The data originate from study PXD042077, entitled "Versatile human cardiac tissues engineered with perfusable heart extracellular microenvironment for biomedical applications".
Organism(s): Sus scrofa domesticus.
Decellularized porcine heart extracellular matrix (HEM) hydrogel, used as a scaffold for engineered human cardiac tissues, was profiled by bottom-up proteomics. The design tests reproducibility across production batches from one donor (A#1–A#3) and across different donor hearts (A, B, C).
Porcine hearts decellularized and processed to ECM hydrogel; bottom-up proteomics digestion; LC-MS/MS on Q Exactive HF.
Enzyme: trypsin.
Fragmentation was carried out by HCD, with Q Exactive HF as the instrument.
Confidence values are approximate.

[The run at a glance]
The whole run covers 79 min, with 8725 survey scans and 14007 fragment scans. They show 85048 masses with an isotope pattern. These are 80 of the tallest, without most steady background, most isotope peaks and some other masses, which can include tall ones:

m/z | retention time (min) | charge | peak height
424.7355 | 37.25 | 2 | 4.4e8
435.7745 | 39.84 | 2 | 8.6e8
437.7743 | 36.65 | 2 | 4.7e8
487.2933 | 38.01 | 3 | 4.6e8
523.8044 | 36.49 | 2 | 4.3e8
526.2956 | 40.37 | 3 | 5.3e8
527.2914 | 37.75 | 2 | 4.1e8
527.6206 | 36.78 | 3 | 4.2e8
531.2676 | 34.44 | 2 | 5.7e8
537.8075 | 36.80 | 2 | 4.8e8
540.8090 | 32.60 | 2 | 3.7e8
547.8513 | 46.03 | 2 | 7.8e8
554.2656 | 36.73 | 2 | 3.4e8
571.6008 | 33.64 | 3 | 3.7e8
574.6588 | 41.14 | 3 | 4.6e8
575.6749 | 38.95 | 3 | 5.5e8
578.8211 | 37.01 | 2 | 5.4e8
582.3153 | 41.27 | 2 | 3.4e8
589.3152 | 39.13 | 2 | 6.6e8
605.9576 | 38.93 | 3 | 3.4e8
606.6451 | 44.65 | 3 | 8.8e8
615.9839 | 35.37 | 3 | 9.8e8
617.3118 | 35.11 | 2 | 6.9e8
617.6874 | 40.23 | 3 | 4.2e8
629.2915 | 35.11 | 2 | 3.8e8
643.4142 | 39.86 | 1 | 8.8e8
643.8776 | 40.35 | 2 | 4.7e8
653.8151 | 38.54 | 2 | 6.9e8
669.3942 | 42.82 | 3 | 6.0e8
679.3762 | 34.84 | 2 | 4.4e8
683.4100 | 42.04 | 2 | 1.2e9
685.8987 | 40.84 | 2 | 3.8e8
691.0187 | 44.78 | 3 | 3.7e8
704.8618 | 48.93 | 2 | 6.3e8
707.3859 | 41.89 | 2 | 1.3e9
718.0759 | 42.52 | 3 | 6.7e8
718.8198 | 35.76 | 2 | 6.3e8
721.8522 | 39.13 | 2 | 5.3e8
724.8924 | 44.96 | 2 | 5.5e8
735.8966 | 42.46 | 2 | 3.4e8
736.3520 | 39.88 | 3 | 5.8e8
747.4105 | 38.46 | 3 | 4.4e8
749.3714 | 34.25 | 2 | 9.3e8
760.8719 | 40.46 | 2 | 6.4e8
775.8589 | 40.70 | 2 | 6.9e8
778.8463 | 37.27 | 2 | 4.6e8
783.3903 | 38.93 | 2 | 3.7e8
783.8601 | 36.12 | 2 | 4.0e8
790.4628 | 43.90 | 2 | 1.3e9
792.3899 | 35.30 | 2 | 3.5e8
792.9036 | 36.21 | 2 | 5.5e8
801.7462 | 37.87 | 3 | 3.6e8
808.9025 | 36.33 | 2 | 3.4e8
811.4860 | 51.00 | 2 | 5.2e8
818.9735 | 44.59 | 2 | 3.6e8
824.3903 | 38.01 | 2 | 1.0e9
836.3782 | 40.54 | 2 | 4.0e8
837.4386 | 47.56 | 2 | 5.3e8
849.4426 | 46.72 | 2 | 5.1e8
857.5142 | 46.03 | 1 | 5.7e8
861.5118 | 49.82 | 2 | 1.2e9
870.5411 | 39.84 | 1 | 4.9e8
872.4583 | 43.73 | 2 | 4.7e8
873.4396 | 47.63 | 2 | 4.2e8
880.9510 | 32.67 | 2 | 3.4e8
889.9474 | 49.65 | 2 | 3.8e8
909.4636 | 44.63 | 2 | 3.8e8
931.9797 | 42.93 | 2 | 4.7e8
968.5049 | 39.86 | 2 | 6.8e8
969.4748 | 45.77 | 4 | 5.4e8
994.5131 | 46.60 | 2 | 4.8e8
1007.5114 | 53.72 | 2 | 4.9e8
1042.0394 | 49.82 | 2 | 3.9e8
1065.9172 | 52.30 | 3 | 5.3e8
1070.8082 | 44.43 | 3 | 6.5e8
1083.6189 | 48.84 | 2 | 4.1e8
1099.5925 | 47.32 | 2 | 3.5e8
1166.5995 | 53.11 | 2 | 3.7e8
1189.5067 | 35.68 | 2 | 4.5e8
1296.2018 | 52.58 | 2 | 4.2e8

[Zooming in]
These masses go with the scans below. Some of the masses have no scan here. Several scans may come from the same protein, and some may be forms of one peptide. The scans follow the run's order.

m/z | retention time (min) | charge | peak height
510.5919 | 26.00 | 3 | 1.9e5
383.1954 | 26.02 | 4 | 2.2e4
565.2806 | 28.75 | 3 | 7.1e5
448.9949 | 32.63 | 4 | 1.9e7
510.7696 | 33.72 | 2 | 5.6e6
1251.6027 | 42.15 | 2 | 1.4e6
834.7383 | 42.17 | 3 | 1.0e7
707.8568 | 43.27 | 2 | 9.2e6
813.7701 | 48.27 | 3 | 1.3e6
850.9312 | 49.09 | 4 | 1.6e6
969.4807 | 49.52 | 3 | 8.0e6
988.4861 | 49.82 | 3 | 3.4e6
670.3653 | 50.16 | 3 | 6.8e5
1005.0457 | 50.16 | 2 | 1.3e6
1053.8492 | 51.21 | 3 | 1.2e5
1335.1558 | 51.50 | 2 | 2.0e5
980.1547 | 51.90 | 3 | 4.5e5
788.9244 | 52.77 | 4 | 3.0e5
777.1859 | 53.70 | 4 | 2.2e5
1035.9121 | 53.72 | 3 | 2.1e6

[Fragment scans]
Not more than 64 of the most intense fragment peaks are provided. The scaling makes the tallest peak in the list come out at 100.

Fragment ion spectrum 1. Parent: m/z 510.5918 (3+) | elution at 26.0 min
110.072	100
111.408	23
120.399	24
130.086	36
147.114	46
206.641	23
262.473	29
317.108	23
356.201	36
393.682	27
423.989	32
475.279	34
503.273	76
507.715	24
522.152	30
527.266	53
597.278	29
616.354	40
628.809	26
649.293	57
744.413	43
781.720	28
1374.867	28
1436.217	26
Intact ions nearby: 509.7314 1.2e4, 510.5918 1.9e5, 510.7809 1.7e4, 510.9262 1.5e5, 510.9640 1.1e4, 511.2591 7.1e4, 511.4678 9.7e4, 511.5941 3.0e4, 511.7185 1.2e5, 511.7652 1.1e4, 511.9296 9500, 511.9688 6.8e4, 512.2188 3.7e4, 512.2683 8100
Assignments: y1 +K at 147.114 | y6 at 649.293 | y7++ +H at 393.682 | b3 +RAQ at 356.201 | b4 +F at 503.273 | b5 +I at 616.354 | b6 +Q at 744.413 | b9++ +HGD at 527.266 | y1-NH3 at 130.086 | a4 at 475.279 | immonium H at 110.072
Proposed sequence: RAQFIQHGDAC[+57.0215]VK
Probability: 0.99
Next best: none found
Source protein: Complement C3 (C3, P01025)

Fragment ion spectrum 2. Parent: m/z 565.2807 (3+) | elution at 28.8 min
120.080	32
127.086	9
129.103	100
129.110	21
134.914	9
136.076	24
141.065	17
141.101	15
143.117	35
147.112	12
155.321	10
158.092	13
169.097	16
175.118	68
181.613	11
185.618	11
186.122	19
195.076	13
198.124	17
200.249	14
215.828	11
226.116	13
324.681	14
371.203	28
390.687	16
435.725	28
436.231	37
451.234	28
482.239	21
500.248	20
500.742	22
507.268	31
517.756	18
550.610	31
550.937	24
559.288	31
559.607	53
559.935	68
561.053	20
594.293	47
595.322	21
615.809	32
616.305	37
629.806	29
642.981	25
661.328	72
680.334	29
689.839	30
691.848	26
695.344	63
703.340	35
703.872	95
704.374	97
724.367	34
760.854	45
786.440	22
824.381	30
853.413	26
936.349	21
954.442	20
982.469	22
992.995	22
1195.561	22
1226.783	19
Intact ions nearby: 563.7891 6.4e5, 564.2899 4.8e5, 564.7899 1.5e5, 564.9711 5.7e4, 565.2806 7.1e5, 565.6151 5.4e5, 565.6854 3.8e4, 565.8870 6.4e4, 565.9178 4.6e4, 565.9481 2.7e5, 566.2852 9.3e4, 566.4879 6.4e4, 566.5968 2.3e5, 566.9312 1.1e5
Assignments: y1 +R at 175.118 | y3 +FN at 436.231 | y4 +A at 507.268 | y5 +S at 594.293 | y6 +T at 695.344 | y7 +E at 824.381 | y10 +LEE at 1195.561 | b2++ +[+57.0215]-RR at 185.618 | b5++ +ELE at 371.203 | b6++ +E at 435.725 | b7++ +E at 500.248 | b10++ +TSA at 629.806 | b11++ +F at 703.340 | y1-NH3 at 158.092 | b5-NH3 at 724.367 | b6-NH3 at 853.413 | b7-NH3 at 982.469 | parent-NH3+++ at 559.607 | immonium F at 120.080
Proposed sequence: [+57.0215]-RRELEEETSAFNR
Probability: 0.65
Next best: anything else (confidence 0.35)
Source protein: Septin-type G domain-containing protein (A0A8D0U2U0), if the peptide is right

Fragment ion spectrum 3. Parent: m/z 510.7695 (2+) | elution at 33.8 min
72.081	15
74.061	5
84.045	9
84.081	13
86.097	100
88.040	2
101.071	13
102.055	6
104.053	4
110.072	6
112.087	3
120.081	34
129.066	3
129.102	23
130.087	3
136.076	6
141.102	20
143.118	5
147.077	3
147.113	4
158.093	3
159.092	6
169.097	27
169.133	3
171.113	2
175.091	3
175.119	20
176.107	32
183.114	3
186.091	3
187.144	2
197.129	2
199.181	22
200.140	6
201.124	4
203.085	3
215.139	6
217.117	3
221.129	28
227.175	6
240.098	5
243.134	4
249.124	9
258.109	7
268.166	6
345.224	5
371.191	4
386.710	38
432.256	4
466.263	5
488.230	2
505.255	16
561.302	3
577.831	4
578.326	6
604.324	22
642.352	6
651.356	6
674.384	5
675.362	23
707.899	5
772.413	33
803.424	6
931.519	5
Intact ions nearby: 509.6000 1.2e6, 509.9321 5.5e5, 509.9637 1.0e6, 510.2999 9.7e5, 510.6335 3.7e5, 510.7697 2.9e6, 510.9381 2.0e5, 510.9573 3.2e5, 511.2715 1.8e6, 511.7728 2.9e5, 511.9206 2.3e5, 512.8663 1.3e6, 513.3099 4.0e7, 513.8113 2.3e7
Assignments: y1 +R at 175.119 | y3 +GL at 345.224 | y4 +C[+57.0215] at 505.255 | y5 +V at 604.324 | y6 +A at 675.362 | y7 +P at 772.413 | y7++ at 386.710 | b2 +FT at 249.124 | y1-NH3 at 158.093 | y4-NH3 at 488.230 | a2 at 221.129 | PA-CO internal at 141.102 | AV-CO internal at 143.118 | PA internal at 169.097 | AV internal at 171.113 | PAV internal at 268.166 | immonium V at 72.081 | immonium T at 74.061 | immonium L/I at 86.097 | immonium R-NH3 at 112.087 | immonium F at 120.081
Proposed sequence: FTPAVC[+57.0215]GLR
Probability: 0.99
Next best: none found
Source protein: Latent-transforming growth factor beta-binding protein 4 (A0A480KBI3)
Probably mixed in: LLEQIKELEKER (3+, m/z 509.96): b2 at 227.175 | y3 at 432.256 | y4 at 561.302 | y5 at 674.384 | y6 at 803.424 | y7 at 931.519

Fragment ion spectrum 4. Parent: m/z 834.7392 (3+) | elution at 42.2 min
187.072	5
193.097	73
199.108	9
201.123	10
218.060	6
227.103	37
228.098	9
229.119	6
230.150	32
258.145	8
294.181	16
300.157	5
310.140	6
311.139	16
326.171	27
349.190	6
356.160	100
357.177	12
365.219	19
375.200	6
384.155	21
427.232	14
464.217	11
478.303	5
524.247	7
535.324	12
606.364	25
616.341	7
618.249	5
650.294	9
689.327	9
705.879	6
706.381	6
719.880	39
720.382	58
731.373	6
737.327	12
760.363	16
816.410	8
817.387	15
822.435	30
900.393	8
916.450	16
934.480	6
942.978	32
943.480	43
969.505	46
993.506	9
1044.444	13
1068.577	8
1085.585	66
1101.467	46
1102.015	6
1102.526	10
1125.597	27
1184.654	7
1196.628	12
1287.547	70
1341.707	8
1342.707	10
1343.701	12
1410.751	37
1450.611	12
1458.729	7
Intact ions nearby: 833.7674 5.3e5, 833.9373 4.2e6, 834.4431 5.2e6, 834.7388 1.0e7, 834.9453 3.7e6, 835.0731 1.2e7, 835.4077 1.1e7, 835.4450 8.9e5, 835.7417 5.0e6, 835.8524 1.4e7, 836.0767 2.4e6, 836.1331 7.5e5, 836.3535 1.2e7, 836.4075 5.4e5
Assignments: y2 +FK at 294.181 | y3 +A at 365.219 | y4 +L at 478.303 | y5 +G at 535.324 | y6 +A at 606.364 | y8 +TD at 822.435 | y9 +F at 969.505 | y10 +V at 1068.577 | y11 +G at 1125.597 | y12 +A at 1196.628 | y13 +F at 1343.701 | y14 +D at 1458.729 | y19++ at 942.978 | y20++ +T at 993.506 | b2 +AD at 187.072 | b3 +I at 300.157 | b4 +G at 357.177 | PGSGK internal at 427.232 | y19++ 13C at 943.480
Proposed sequence: ADIGC[+57.0215]TPGSGKDFAGVFTDAGLAFK
Probability: 0.99
Next best: none found
Source protein: Complement C3 (C3, P01025)
Probably mixed in: DLPPDTALLDLQNNK (2+, m/z 833.94): b2 at 229.119 | b3 at 326.171 | y3 at 375.200 | y5 at 616.341 | y6 at 731.373 | y12 at 1341.707

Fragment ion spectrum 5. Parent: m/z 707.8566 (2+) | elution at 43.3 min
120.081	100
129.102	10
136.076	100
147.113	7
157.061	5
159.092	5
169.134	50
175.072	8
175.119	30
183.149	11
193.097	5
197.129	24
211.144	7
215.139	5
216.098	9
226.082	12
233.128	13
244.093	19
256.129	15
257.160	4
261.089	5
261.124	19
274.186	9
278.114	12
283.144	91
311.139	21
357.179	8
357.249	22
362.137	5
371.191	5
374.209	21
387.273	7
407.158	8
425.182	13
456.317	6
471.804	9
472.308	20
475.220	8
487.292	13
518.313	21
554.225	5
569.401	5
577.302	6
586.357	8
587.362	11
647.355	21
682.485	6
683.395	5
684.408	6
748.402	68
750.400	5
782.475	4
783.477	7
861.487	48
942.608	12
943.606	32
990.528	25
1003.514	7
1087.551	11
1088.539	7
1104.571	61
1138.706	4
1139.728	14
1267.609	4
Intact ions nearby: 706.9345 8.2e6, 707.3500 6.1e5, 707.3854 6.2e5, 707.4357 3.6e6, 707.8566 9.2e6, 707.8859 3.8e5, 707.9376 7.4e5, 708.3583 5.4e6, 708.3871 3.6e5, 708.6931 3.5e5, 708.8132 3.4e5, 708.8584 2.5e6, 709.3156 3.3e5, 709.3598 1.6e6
Assignments: y1 +R at 175.119 | y2 +V at 274.186 | y3 +L at 387.273 | y4 +M at 518.313 | y5 +E at 647.355 | y6 +T at 748.402 | y7 +L at 861.487 | y8 +E at 990.528 | y9 +N at 1104.571 | b2 +FY at 311.139 | b3 +N at 425.182 | b4 +E at 554.225 | y2-NH3 at 257.160 | y9-NH3 at 1087.551 | a2 at 283.144 | LT-H2O internal at 197.129 | LT internal at 215.139 | NE-CO internal at 216.098 | NE-H2O internal at 226.082 | NE internal at 244.093 | EM internal at 261.089 | YN internal at 278.114 | NEL internal at 357.179 | TEM internal at 362.137 | YNE internal at 407.158 | LTEM internal at 475.220 | immonium F at 120.081 | immonium Y at 136.076
Proposed sequence: FYNELTEMLVR
Probability: 0.99
Next best: none found
Source protein: Programmed cell death 6-interacting protein (PDCD6IP, A0A8D0Q6H0)
Probably mixed in: SSVPVPYIIVPLK (2+, m/z 706.43): y1 at 147.113 | b2 at 175.072 | y3 at 357.249 | b4 at 371.191 | y4 at 456.317 | y5 at 569.401 | y6 at 682.485 | y8 at 942.608

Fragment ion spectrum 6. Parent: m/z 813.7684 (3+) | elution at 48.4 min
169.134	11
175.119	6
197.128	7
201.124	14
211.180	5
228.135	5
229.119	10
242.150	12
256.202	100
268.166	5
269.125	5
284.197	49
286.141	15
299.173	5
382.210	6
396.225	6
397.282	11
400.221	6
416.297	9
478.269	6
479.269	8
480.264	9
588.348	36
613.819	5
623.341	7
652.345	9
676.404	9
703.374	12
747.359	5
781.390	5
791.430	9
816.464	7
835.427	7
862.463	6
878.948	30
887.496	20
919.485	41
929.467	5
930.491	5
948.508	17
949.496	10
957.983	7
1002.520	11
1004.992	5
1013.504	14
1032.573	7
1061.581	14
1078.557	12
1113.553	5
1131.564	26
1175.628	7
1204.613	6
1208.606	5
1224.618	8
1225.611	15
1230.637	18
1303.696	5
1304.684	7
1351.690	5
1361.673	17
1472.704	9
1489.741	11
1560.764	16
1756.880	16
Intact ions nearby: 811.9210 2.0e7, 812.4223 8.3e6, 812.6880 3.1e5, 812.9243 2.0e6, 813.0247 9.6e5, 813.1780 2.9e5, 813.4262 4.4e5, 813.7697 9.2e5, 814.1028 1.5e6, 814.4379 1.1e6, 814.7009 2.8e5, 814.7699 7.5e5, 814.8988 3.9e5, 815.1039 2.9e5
Assignments: y3 +RLK at 416.297 | y5 +GD at 588.348 | y6 +D at 703.374 | y7 +I at 816.464 | y8 +A at 887.496 | y9 +D at 1002.520 | y10 +E at 1131.564 | y11 +V at 1230.637 | y12 +M at 1361.673 | y13 +Q at 1489.741 | y14 +A at 1560.764 | y16 +PV at 1756.880 | y16++ at 878.948 | y17++ +T at 929.467 | y18++ +G at 957.983 | y20++ +LQ at 1078.557 | b2 +[+57.0215]-IL at 284.197 | b3 +L at 397.282 | y7-NH3++ at 400.221 | y10-H2O at 1113.553 | y13-NH3 at 1472.704 | y19-NH3++ at 1013.504 | a2 at 256.202 | PV-CO internal at 169.134 | PV internal at 197.128 | VE-CO internal at 201.124 | VE internal at 229.119 | LQ internal at 242.150 | PVA internal at 268.166 | IDG internal at 286.141 | LQG internal at 299.173 | PVAQ internal at 396.225
Proposed sequence: [+57.0215]-ILLQGTPVAQMVEDAIDGDRLK
Probability: 0.65
Next best: anything else (confidence 0.35)
Source protein: Complement C3 (C3, P01025), if the peptide is right

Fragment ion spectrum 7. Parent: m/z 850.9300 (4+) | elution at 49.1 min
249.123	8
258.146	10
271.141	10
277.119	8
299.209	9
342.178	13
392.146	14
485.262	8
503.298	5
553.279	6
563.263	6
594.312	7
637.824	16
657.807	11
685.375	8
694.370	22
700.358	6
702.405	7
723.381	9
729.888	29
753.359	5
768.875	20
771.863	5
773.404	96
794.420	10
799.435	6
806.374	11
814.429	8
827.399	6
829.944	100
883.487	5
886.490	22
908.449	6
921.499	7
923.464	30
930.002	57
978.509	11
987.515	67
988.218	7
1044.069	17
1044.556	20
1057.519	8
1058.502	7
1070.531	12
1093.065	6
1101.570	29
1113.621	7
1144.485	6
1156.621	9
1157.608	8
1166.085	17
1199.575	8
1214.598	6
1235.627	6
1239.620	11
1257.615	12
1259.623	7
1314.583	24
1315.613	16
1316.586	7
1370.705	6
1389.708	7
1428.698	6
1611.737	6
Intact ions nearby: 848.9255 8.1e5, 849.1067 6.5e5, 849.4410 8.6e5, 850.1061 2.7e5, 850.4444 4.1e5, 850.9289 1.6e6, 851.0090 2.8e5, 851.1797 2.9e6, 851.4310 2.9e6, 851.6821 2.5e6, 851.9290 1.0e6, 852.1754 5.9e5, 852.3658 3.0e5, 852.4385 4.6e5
Assignments: y6 at 702.405 | y10++ at 594.312 | y11++ +S at 637.824 | y12++ +L at 694.370 | y13++ +A at 729.888 | y14++ +S at 773.404 | y15++ +L at 829.944 | y16++ +L at 886.490 | y17++ +S at 930.002 | y18++ +D at 987.515 | y19++ +L at 1044.069 | y20++ +D at 1101.570 | y21++ +E at 1166.085 | y22++ +F at 1239.620 | b2 +[+57.0215]-LK at 299.209 | b4 +GF at 503.298 | b6 +GY at 723.381 | b7 +A at 794.420 | b8 +E at 923.464 | b9 +F at 1070.531 | b10 +E at 1199.575 | b11 +D at 1314.583 | b11++ at 657.807 | b13++ +LD at 771.863 | y4-NH3 at 485.262 | y6-NH3 at 685.375 | y7-NH3 at 814.429 | y9-NH3 at 1057.519 | y11-NH3 at 1257.615 | y12-NH3 at 1370.705 | y17-NH3++ at 921.499 | y18-H2O++ at 978.509 | y20-NH3++ at 1093.065 | b14-H2O at 1611.737 | b14-H2O++ at 806.374 | EF-CO internal at 249.123 | SLG internal at 258.146 | EF internal at 277.119 | FED internal at 392.146
Proposed sequence: [+57.0215]-LKGFGYAEFEDLDSLLSALSLNEESLGNRR
Probability: 0.65
Next best: anything else (confidence 0.35)
Source protein: Eukaryotic translation initiation factor 4B (A0A8D1CXY2), if the peptide is right

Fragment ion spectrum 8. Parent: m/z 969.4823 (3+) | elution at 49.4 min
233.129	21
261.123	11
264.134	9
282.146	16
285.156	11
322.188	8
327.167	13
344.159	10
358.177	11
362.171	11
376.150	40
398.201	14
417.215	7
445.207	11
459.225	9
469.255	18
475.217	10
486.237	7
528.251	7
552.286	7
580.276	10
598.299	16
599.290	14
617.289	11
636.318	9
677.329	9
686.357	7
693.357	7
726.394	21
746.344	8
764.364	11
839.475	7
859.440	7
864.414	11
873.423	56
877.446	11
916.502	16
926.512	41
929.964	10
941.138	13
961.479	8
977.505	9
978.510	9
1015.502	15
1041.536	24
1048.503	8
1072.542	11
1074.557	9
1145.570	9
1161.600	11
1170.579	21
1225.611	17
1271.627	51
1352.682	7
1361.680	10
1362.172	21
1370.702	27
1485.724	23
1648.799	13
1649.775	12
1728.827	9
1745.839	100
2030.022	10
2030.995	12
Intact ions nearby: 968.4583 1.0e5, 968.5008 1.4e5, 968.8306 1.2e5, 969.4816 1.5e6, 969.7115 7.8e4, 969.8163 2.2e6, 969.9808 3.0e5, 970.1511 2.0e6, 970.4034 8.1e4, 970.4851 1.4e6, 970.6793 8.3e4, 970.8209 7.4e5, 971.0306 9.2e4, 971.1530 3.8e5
Assignments: y2 +FR at 322.188 | y3 +F at 469.255 | y4 +E at 598.299 | y5 +K at 726.394 | y6 +I at 839.475 | y7 +S at 926.512 | y8 +D at 1041.536 | y9 +E at 1170.579 | y10 +T at 1271.627 | y10++ at 636.318 | y11 +V at 1370.702 | y12 +D at 1485.724 | y13 +Y at 1648.799 | y14 +P at 1745.839 | y14++ at 873.423 | y15++ +L at 929.964 | y17++ +GN at 1015.502 | y19++ +FL at 1145.570 | y23++ at 1361.680 | b3 +SPP at 282.146 | b4 +Y at 445.207 | b6 +TA at 617.289 | b7 +F at 764.364 | b8 +L at 877.446 | b10 +GN at 1048.503 | b11 +L at 1161.600 | y11-H2O at 1352.682 | y14-NH3 at 1728.827 | y14-H2O++ at 864.414 | b3-H2O at 264.134 | b5-H2O at 528.251 | b6-H2O at 599.290 | b7-H2O at 746.344 | b8-H2O at 859.440 | a4 at 417.215 | PY-CO internal at 233.129 | PY internal at 261.123 | LGN internal at 285.156 | PYT-H2O internal at 344.159 | PPY internal at 358.177 | PYT internal at 362.171 | PYD internal at 376.150 | PPYT internal at 459.225 | PYDV internal at 475.217 | KEFF internal at 552.286 | PYTAF internal at 580.276 | PPYTAF internal at 677.329 | PYTAFL internal at 693.357 | y23++ 13C at 1362.172
Proposed sequence: SPPYTAFLGNLPYDVTEDSIKEFFR
Probability: 0.99
Next best: none found
Source protein: Eukaryotic translation initiation factor 4B (A0A8D1CXY2)

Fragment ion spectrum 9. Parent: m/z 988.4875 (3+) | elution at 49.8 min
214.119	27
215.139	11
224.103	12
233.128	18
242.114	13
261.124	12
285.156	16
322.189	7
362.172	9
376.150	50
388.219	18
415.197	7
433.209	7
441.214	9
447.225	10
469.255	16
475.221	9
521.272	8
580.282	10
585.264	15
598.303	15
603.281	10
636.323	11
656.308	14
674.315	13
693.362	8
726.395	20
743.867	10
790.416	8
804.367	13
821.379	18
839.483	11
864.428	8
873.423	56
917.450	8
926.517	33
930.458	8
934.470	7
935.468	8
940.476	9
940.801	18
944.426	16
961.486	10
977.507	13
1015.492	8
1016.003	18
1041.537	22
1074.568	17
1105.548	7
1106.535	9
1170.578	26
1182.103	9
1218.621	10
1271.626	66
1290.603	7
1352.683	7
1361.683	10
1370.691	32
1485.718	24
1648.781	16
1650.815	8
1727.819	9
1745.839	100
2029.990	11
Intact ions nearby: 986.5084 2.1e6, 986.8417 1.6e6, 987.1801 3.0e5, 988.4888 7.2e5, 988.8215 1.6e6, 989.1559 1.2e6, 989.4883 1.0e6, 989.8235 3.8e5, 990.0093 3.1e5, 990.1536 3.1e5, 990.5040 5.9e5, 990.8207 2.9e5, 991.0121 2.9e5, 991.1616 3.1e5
Compared with scan 8, this peptide measures about 57.02 Da heavier. The peaks in common include scan 8's y10++, y11, y12, y13, y14, y14++, y17++ and y23++. Shifted by that mass: scan 8's b6 to 674.315, b7 to 821.379, b8 to 934.470, b11 to 1218.621.
Assignments: y2 +FR at 322.189 | y3 +F at 469.255 | y4 +E at 598.303 | y5 +K at 726.395 | y6 +I at 839.483 | y7 +S at 926.517 | y8 +D at 1041.537 | y8++ at 521.272 | y9 +E at 1170.578 | y10 +T at 1271.626 | y10++ at 636.323 | y11 +V at 1370.691 | y12 +D at 1485.718 | y13 +Y at 1648.781 | y14 +P at 1745.839 | y14++ at 873.423 | y17 +GNL at 2029.990 | y17++ at 1015.492 | y23++ at 1361.683 | b2 +[+57.0215]-SP at 242.114 | b5 +PYT at 603.281 | b6 +A at 674.315 | b7 +F at 821.379 | b8 +L at 934.470 | b10 +GN at 1105.548 | b11 +L at 1218.621 | y4-H2O at 580.282 | y11-H2O at 1352.683 | y14-H2O at 1727.819 | y14-H2O++ at 864.428 | b2-H2O at 224.103 | b5-H2O at 585.264 | b6-H2O at 656.308 | a2 at 214.119 | PY-CO internal at 233.128 | PY internal at 261.124 | LGN internal at 285.156 | PYT internal at 362.172 | PYD internal at 376.150 | PYTA internal at 433.209 | PYDV internal at 475.221 | PYTAFL internal at 693.362 | b8 13C at 935.468
Proposed sequence: [+57.0215]-SPPYTAFLGNLPYDVTEDSIKEFFR
Probability: 0.75
Next best: anything else (confidence 0.25)
Source protein: Eukaryotic translation initiation factor 4B (A0A8D1CXY2), if the peptide is right

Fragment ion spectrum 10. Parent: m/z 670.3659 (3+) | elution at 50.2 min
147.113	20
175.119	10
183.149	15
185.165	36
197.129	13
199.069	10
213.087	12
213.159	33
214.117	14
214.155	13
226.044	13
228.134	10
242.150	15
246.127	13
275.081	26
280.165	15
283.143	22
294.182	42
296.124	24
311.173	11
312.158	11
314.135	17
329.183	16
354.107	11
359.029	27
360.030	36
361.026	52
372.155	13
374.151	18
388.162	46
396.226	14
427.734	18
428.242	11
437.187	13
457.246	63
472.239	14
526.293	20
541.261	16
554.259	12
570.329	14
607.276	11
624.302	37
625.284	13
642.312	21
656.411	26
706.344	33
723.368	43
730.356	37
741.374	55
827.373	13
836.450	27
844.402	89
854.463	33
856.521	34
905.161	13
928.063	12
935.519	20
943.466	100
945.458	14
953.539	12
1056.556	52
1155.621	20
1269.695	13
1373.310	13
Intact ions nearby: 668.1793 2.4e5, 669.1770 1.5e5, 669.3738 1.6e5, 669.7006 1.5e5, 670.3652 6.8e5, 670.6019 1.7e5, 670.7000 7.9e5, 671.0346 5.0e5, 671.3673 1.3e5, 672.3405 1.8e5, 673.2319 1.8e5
Assignments: y1 +K at 147.113 | y2 +F at 294.182 | y3 +Y at 457.246 | y4 +I at 570.329 | y5 +C[+57.0215] at 730.356 | y6 +N at 844.402 | y7 +V at 943.466 | y7++ at 472.239 | y8 +L at 1056.556 | y9 +V at 1155.621 | b2 +QL at 242.150 | b3 +S at 329.183 | b5 +PD at 541.261 | b6 +T at 642.312 | b7 +V at 741.374 | b8 +L at 854.463 | b9 +V at 953.539 | y6-NH3 at 827.373 | b3-H2O at 311.173 | b3-NH3 at 312.158 | b6-H2O at 624.302 | b6-NH3 at 625.284 | b7-H2O at 723.368 | b8-H2O at 836.450 | b9-H2O at 935.519 | a2 at 214.155 | VL-CO internal at 185.165 | PD internal at 213.087 | VL internal at 213.159 | VN internal at 214.117 | NC[+57.0215] internal at 275.081 | PDT-H2O internal at 296.124 | PDT internal at 314.135 | VNC[+57.0215] internal at 374.151 | NC[+57.0215]I internal at 388.162 | C[+57.0215]IY internal at 437.187
Proposed sequence: QLSPDTVLVLVNC[+57.0215]IYFK
Probability: 0.99
Next best: none found
Source protein: Serpin domain-containing protein (A0A8D0PGG6)

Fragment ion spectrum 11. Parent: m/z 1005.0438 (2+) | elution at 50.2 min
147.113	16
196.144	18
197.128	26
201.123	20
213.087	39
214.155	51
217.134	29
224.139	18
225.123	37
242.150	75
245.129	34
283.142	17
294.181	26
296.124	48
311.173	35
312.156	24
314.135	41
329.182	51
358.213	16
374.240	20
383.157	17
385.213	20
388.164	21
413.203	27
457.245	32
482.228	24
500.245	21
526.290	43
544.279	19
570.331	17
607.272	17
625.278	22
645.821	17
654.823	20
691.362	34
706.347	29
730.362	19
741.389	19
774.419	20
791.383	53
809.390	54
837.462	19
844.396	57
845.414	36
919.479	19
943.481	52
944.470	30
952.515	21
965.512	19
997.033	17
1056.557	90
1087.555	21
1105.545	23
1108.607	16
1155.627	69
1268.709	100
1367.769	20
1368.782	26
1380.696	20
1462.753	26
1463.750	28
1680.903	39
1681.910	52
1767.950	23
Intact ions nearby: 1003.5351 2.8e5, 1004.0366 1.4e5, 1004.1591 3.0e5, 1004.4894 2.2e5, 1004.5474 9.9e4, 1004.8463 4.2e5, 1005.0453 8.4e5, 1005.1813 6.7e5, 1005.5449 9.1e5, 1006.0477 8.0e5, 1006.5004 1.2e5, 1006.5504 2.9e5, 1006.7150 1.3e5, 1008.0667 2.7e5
Same neutral mass as scan 10, in a different charge state and at about the same time. Shared peaks include that scan's y2, y3, y4, y5, y6, y7, y8 and y9.
Assignments: y1 +K at 147.113 | y2 +F at 294.181 | y3 +Y at 457.245 | y4 +I at 570.331 | y5 +C[+57.0215] at 730.362 | y6 +N at 844.396 | y7 +V at 943.481 | y8 +L at 1056.557 | y9 +V at 1155.627 | y10 +L at 1268.709 | y11 +V at 1367.769 | y14 +PDT at 1680.903 | y15 +S at 1767.950 | b2 +QL at 242.150 | b3 +S at 329.182 | b2-H2O at 224.139 | b2-NH3 at 225.123 | b3-H2O at 311.173 | b3-NH3 at 312.156 | b6-NH3 at 625.278 | a2 at 214.155 | LS internal at 201.123 | PD internal at 213.087 | PDT-H2O internal at 296.124 | PDT internal at 314.135 | NC[+57.0215]I internal at 388.164 | LSPD internal at 413.203 | PDTVL internal at 526.290 | y11 13C at 1368.782 | y14 13C at 1681.910
Proposed sequence: QLSPDTVLVLVNC[+57.0215]IYFK
Probability: 0.99
Next best: none found
Source protein: Serpin domain-containing protein (A0A8D0PGG6)

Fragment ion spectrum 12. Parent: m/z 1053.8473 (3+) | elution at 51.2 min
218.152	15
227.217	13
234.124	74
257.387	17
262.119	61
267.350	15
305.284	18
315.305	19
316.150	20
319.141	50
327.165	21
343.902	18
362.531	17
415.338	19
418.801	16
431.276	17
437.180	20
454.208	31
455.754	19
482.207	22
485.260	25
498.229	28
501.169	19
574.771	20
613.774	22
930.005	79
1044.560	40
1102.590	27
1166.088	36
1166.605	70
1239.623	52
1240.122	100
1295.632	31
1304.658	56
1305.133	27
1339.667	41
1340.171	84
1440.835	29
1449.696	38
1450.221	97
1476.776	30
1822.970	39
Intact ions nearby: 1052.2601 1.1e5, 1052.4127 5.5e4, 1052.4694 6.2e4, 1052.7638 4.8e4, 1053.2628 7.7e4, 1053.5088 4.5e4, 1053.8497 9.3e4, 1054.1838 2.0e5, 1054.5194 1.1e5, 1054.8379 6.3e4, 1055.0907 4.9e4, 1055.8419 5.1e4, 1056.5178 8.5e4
Assignments: y17++ at 930.005 | y21++ at 1166.088 | y22++ +F at 1239.623 | y24++ +AE at 1339.667 | y26++ +GY at 1449.696 | b2 +[+57.0215]-GF at 262.119 | b3 +G at 319.141 | b4 +Y at 482.207 | y4-NH3 at 485.260 | y23-NH3++ at 1295.632 | a2 at 234.124 | a4 at 454.208 | LDS internal at 316.150 | y22++ 13C at 1240.122 | y24++ 13C at 1340.171
Proposed sequence: [+57.0215]-GFGYAEFEDLDSLLSALSLNEESLGNRR
Probability: 0.35
Next best: anything else (confidence 0.65)
Source protein: Eukaryotic translation initiation factor 4B (A0A8D1CXY2), if the peptide is right

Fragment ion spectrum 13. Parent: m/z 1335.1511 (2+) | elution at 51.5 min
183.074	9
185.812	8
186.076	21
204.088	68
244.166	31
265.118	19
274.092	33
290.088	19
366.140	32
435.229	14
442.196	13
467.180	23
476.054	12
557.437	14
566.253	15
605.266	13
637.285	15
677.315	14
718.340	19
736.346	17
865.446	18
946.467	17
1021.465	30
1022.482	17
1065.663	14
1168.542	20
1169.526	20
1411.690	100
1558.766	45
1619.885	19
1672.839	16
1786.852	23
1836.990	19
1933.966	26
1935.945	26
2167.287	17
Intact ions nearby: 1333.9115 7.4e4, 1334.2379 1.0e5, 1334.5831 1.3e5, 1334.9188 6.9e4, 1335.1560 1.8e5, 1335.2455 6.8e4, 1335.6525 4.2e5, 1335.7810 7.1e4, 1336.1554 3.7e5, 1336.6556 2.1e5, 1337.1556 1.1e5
Assignments: y2 +PK at 244.166 | y7 at 865.446 | y12 at 1411.690 | y13 +F at 1558.766 | y15 +DI at 1786.852 | y16 +F at 1933.966 | y20++ at 1168.542 | b4 at 435.229 | b6 +SD at 637.285 | b7 +V at 736.346 | b7-H2O at 718.340 | YTSD internal at 467.180
Proposed sequence: GIYTSDVFDIFPGTYQTLEMFPK
Probability: 0.90
Next best: none found
Source protein: Ceruloplasmin (CP, A0A8D1C964)

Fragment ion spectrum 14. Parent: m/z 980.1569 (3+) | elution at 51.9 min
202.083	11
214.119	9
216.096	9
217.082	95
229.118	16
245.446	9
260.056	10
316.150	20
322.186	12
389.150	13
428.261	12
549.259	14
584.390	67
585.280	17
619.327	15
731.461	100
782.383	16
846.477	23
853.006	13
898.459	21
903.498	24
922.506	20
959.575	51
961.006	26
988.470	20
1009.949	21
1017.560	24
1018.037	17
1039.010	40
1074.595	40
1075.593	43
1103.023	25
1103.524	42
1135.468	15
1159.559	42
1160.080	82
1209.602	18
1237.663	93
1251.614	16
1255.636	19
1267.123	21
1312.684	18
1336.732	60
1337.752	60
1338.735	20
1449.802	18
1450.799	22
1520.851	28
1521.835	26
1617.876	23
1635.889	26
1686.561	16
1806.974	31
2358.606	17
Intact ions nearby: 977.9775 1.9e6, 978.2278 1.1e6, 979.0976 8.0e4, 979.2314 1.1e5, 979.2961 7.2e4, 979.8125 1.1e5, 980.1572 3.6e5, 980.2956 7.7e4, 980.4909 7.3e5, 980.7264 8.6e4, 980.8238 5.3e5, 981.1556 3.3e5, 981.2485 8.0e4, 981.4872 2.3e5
Assignments: y5 at 584.390 | y6 +F at 731.461 | y7 +D at 846.477 | y8 +L at 959.575 | y9 +D at 1074.595 | y10 +Y at 1237.663 | y10++ at 619.327 | y11 +V at 1336.732 | y12 +L at 1449.802 | y13 +A at 1520.851 | y14 +D at 1635.889 | y16++ +GL at 903.498 | y17++ +D at 961.006 | y18++ +L at 1017.560 | b2 +SE at 217.082 | b3 +V at 316.150 | y14-H2O at 1617.876 | NS internal at 202.083 | VN internal at 214.119 | EV internal at 229.118 | DC[+57.0215]L internal at 389.150 | y9 13C at 1075.593 | y12 13C at 1450.799
Proposed sequence: SEVNSDC[+57.0215]LLDGLDALVYDLDFPALRK
Probability: 0.99
Next best: none found
Source protein: Rho-associated protein kinase (A0A8D0Q6W6)

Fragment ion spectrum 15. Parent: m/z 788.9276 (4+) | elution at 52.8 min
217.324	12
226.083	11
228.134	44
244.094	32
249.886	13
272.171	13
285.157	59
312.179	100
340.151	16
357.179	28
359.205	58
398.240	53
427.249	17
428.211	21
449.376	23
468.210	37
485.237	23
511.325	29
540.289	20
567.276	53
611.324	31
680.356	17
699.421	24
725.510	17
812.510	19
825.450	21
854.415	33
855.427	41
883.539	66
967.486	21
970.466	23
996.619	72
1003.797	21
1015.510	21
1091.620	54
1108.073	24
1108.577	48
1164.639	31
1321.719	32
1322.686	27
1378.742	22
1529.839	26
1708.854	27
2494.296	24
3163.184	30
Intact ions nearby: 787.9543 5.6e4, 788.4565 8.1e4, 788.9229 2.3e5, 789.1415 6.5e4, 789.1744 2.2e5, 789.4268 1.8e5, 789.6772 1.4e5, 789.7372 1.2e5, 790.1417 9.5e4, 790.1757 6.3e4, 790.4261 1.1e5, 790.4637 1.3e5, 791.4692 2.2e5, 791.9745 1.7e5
Assignments: y2 +HR at 312.179 | y4 +ID at 540.289 | y5 +A at 611.324 | y7 +NE at 854.415 | y8 +I at 967.486 | y12 at 1321.719 | y14 +HA at 1529.839 | y21++ at 1108.073 | y22++ +L at 1164.639 | b2 +[+57.0215]-IG at 228.134 | b3 +G at 285.157 | b4 +I at 398.240 | b5 +L at 511.325 | b8 +ANE at 825.450 | NEL internal at 357.179 | y21++ 13C at 1108.577
Proposed sequence: [+57.0215]-IGGILANELSVDEAALHAAVIAINEAIDHR
Probability: 0.40
Next best: anything else (confidence 0.60)
Source protein: Ras GTPase-activating-like protein IQGAP1 (ZNF774, A0A8D1QUC7), if the peptide is right

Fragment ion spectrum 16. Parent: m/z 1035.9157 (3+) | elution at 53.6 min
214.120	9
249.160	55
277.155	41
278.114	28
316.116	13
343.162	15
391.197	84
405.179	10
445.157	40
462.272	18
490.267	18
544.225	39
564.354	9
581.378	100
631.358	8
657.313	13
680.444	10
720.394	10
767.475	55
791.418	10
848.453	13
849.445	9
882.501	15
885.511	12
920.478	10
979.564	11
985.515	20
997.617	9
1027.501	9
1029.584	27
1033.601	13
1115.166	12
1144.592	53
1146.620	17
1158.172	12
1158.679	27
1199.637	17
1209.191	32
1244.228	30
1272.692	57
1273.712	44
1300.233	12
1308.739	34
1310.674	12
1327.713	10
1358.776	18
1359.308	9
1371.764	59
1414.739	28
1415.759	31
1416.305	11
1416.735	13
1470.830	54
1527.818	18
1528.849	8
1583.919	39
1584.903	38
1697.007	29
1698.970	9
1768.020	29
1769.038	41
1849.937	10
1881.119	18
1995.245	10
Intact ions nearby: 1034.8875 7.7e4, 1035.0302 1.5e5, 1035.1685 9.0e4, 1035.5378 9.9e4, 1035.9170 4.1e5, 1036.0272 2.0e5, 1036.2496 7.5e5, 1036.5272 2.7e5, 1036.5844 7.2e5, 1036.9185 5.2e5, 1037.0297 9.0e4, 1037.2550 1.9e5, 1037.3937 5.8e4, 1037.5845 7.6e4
Assignments: y5 at 581.378 | y6 +V at 680.444 | y7 +S at 767.475 | y8 +D at 882.501 | y9 +F at 1029.584 | y10 +D at 1144.592 | y11 +K at 1272.692 | y12 +V at 1371.764 | y13 +V at 1470.830 | y14 +L at 1583.919 | y15 +L at 1697.007 | y16 +A at 1768.020 | y17 +L at 1881.119 | y18++ +L at 997.617 | y21++ +SYA at 1158.172 | y23++ +AT at 1244.228 | y24++ +E at 1308.739 | b2 +LY at 277.155 | b3 +N at 391.197 | b4 +V at 490.267 | y5-NH3 at 564.354 | y24-NH3++ at 1300.233 | a2 at 249.160 | a4 at 462.272 | NV internal at 214.120 | YN internal at 278.114 | NVE internal at 343.162 | y21++ 13C at 1158.679 | y16 13C at 1769.038
Proposed sequence: LYNVEATSYALLALLVVKDFDSVPPIVR
Probability: 0.99
Next best: none found
Source protein: a variant or close relative of Complement C3 (C3, P01025)

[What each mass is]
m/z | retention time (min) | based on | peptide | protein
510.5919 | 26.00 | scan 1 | RAQFIQHGDAC[+57.0215]VK | C3
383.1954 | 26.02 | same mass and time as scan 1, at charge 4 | RAQFIQHGDAC[+57.0215]VK | C3
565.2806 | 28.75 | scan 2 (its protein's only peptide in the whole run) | [+57.0215]-RRELEEETSAFNR (uncertain) | Septin-type G domain-containing protein (A0A8D0U2U0), if the peptide is right (rests on one peptide)
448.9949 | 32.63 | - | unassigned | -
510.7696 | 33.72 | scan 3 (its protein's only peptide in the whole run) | FTPAVC[+57.0215]GLR | Latent-transforming growth factor beta-binding protein 4 (A0A480KBI3) (rests on one peptide)
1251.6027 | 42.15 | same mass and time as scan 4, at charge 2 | ADIGC[+57.0215]TPGSGKDFAGVFTDAGLAFK | C3
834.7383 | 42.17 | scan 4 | ADIGC[+57.0215]TPGSGKDFAGVFTDAGLAFK | C3
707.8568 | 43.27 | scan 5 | FYNELTEMLVR | PDCD6IP
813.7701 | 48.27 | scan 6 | [+57.0215]-ILLQGTPVAQMVEDAIDGDRLK (uncertain) | C3, if the peptide is right
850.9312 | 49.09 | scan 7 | [+57.0215]-LKGFGYAEFEDLDSLLSALSLNEESLGNRR (uncertain) | Eukaryotic translation initiation factor 4B (A0A8D1CXY2), if the peptide is right
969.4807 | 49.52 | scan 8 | SPPYTAFLGNLPYDVTEDSIKEFFR | Eukaryotic translation initiation factor 4B (A0A8D1CXY2)
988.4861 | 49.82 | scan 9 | [+57.0215]-SPPYTAFLGNLPYDVTEDSIKEFFR (uncertain) | Eukaryotic translation initiation factor 4B (A0A8D1CXY2), if the peptide is right
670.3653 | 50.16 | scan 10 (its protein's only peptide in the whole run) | QLSPDTVLVLVNC[+57.0215]IYFK | Serpin domain-containing protein (A0A8D0PGG6) (rests on one peptide)
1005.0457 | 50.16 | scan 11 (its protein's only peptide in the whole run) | QLSPDTVLVLVNC[+57.0215]IYFK | Serpin domain-containing protein (A0A8D0PGG6) (rests on one peptide)
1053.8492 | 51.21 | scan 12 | [+57.0215]-GFGYAEFEDLDSLLSALSLNEESLGNRR (only a guess) | Eukaryotic translation initiation factor 4B (A0A8D1CXY2), if the peptide is right
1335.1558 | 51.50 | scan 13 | GIYTSDVFDIFPGTYQTLEMFPK | Ceruloplasmin (A0A8D1C964)
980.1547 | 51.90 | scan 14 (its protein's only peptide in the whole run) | SEVNSDC[+57.0215]LLDGLDALVYDLDFPALRK | Rho-associated protein kinase (A0A8D0Q6W6) (rests on one peptide)
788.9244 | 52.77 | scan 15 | [+57.0215]-IGGILANELSVDEAALHAAVIAINEAIDHR (only a guess) | ZNF774, if the peptide is right
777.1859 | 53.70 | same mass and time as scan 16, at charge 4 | LYNVEATSYALLALLVVKDFDSVPPIVR | a variant or close relative of C3
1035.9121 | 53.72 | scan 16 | LYNVEATSYALLALLVVKDFDSVPPIVR | a variant or close relative of C3

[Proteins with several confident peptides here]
- Scans 1, 4 and 16: 3 peptides of Complement C3 (C3, P01025) or of its close relatives. Scan 6 may belong here too.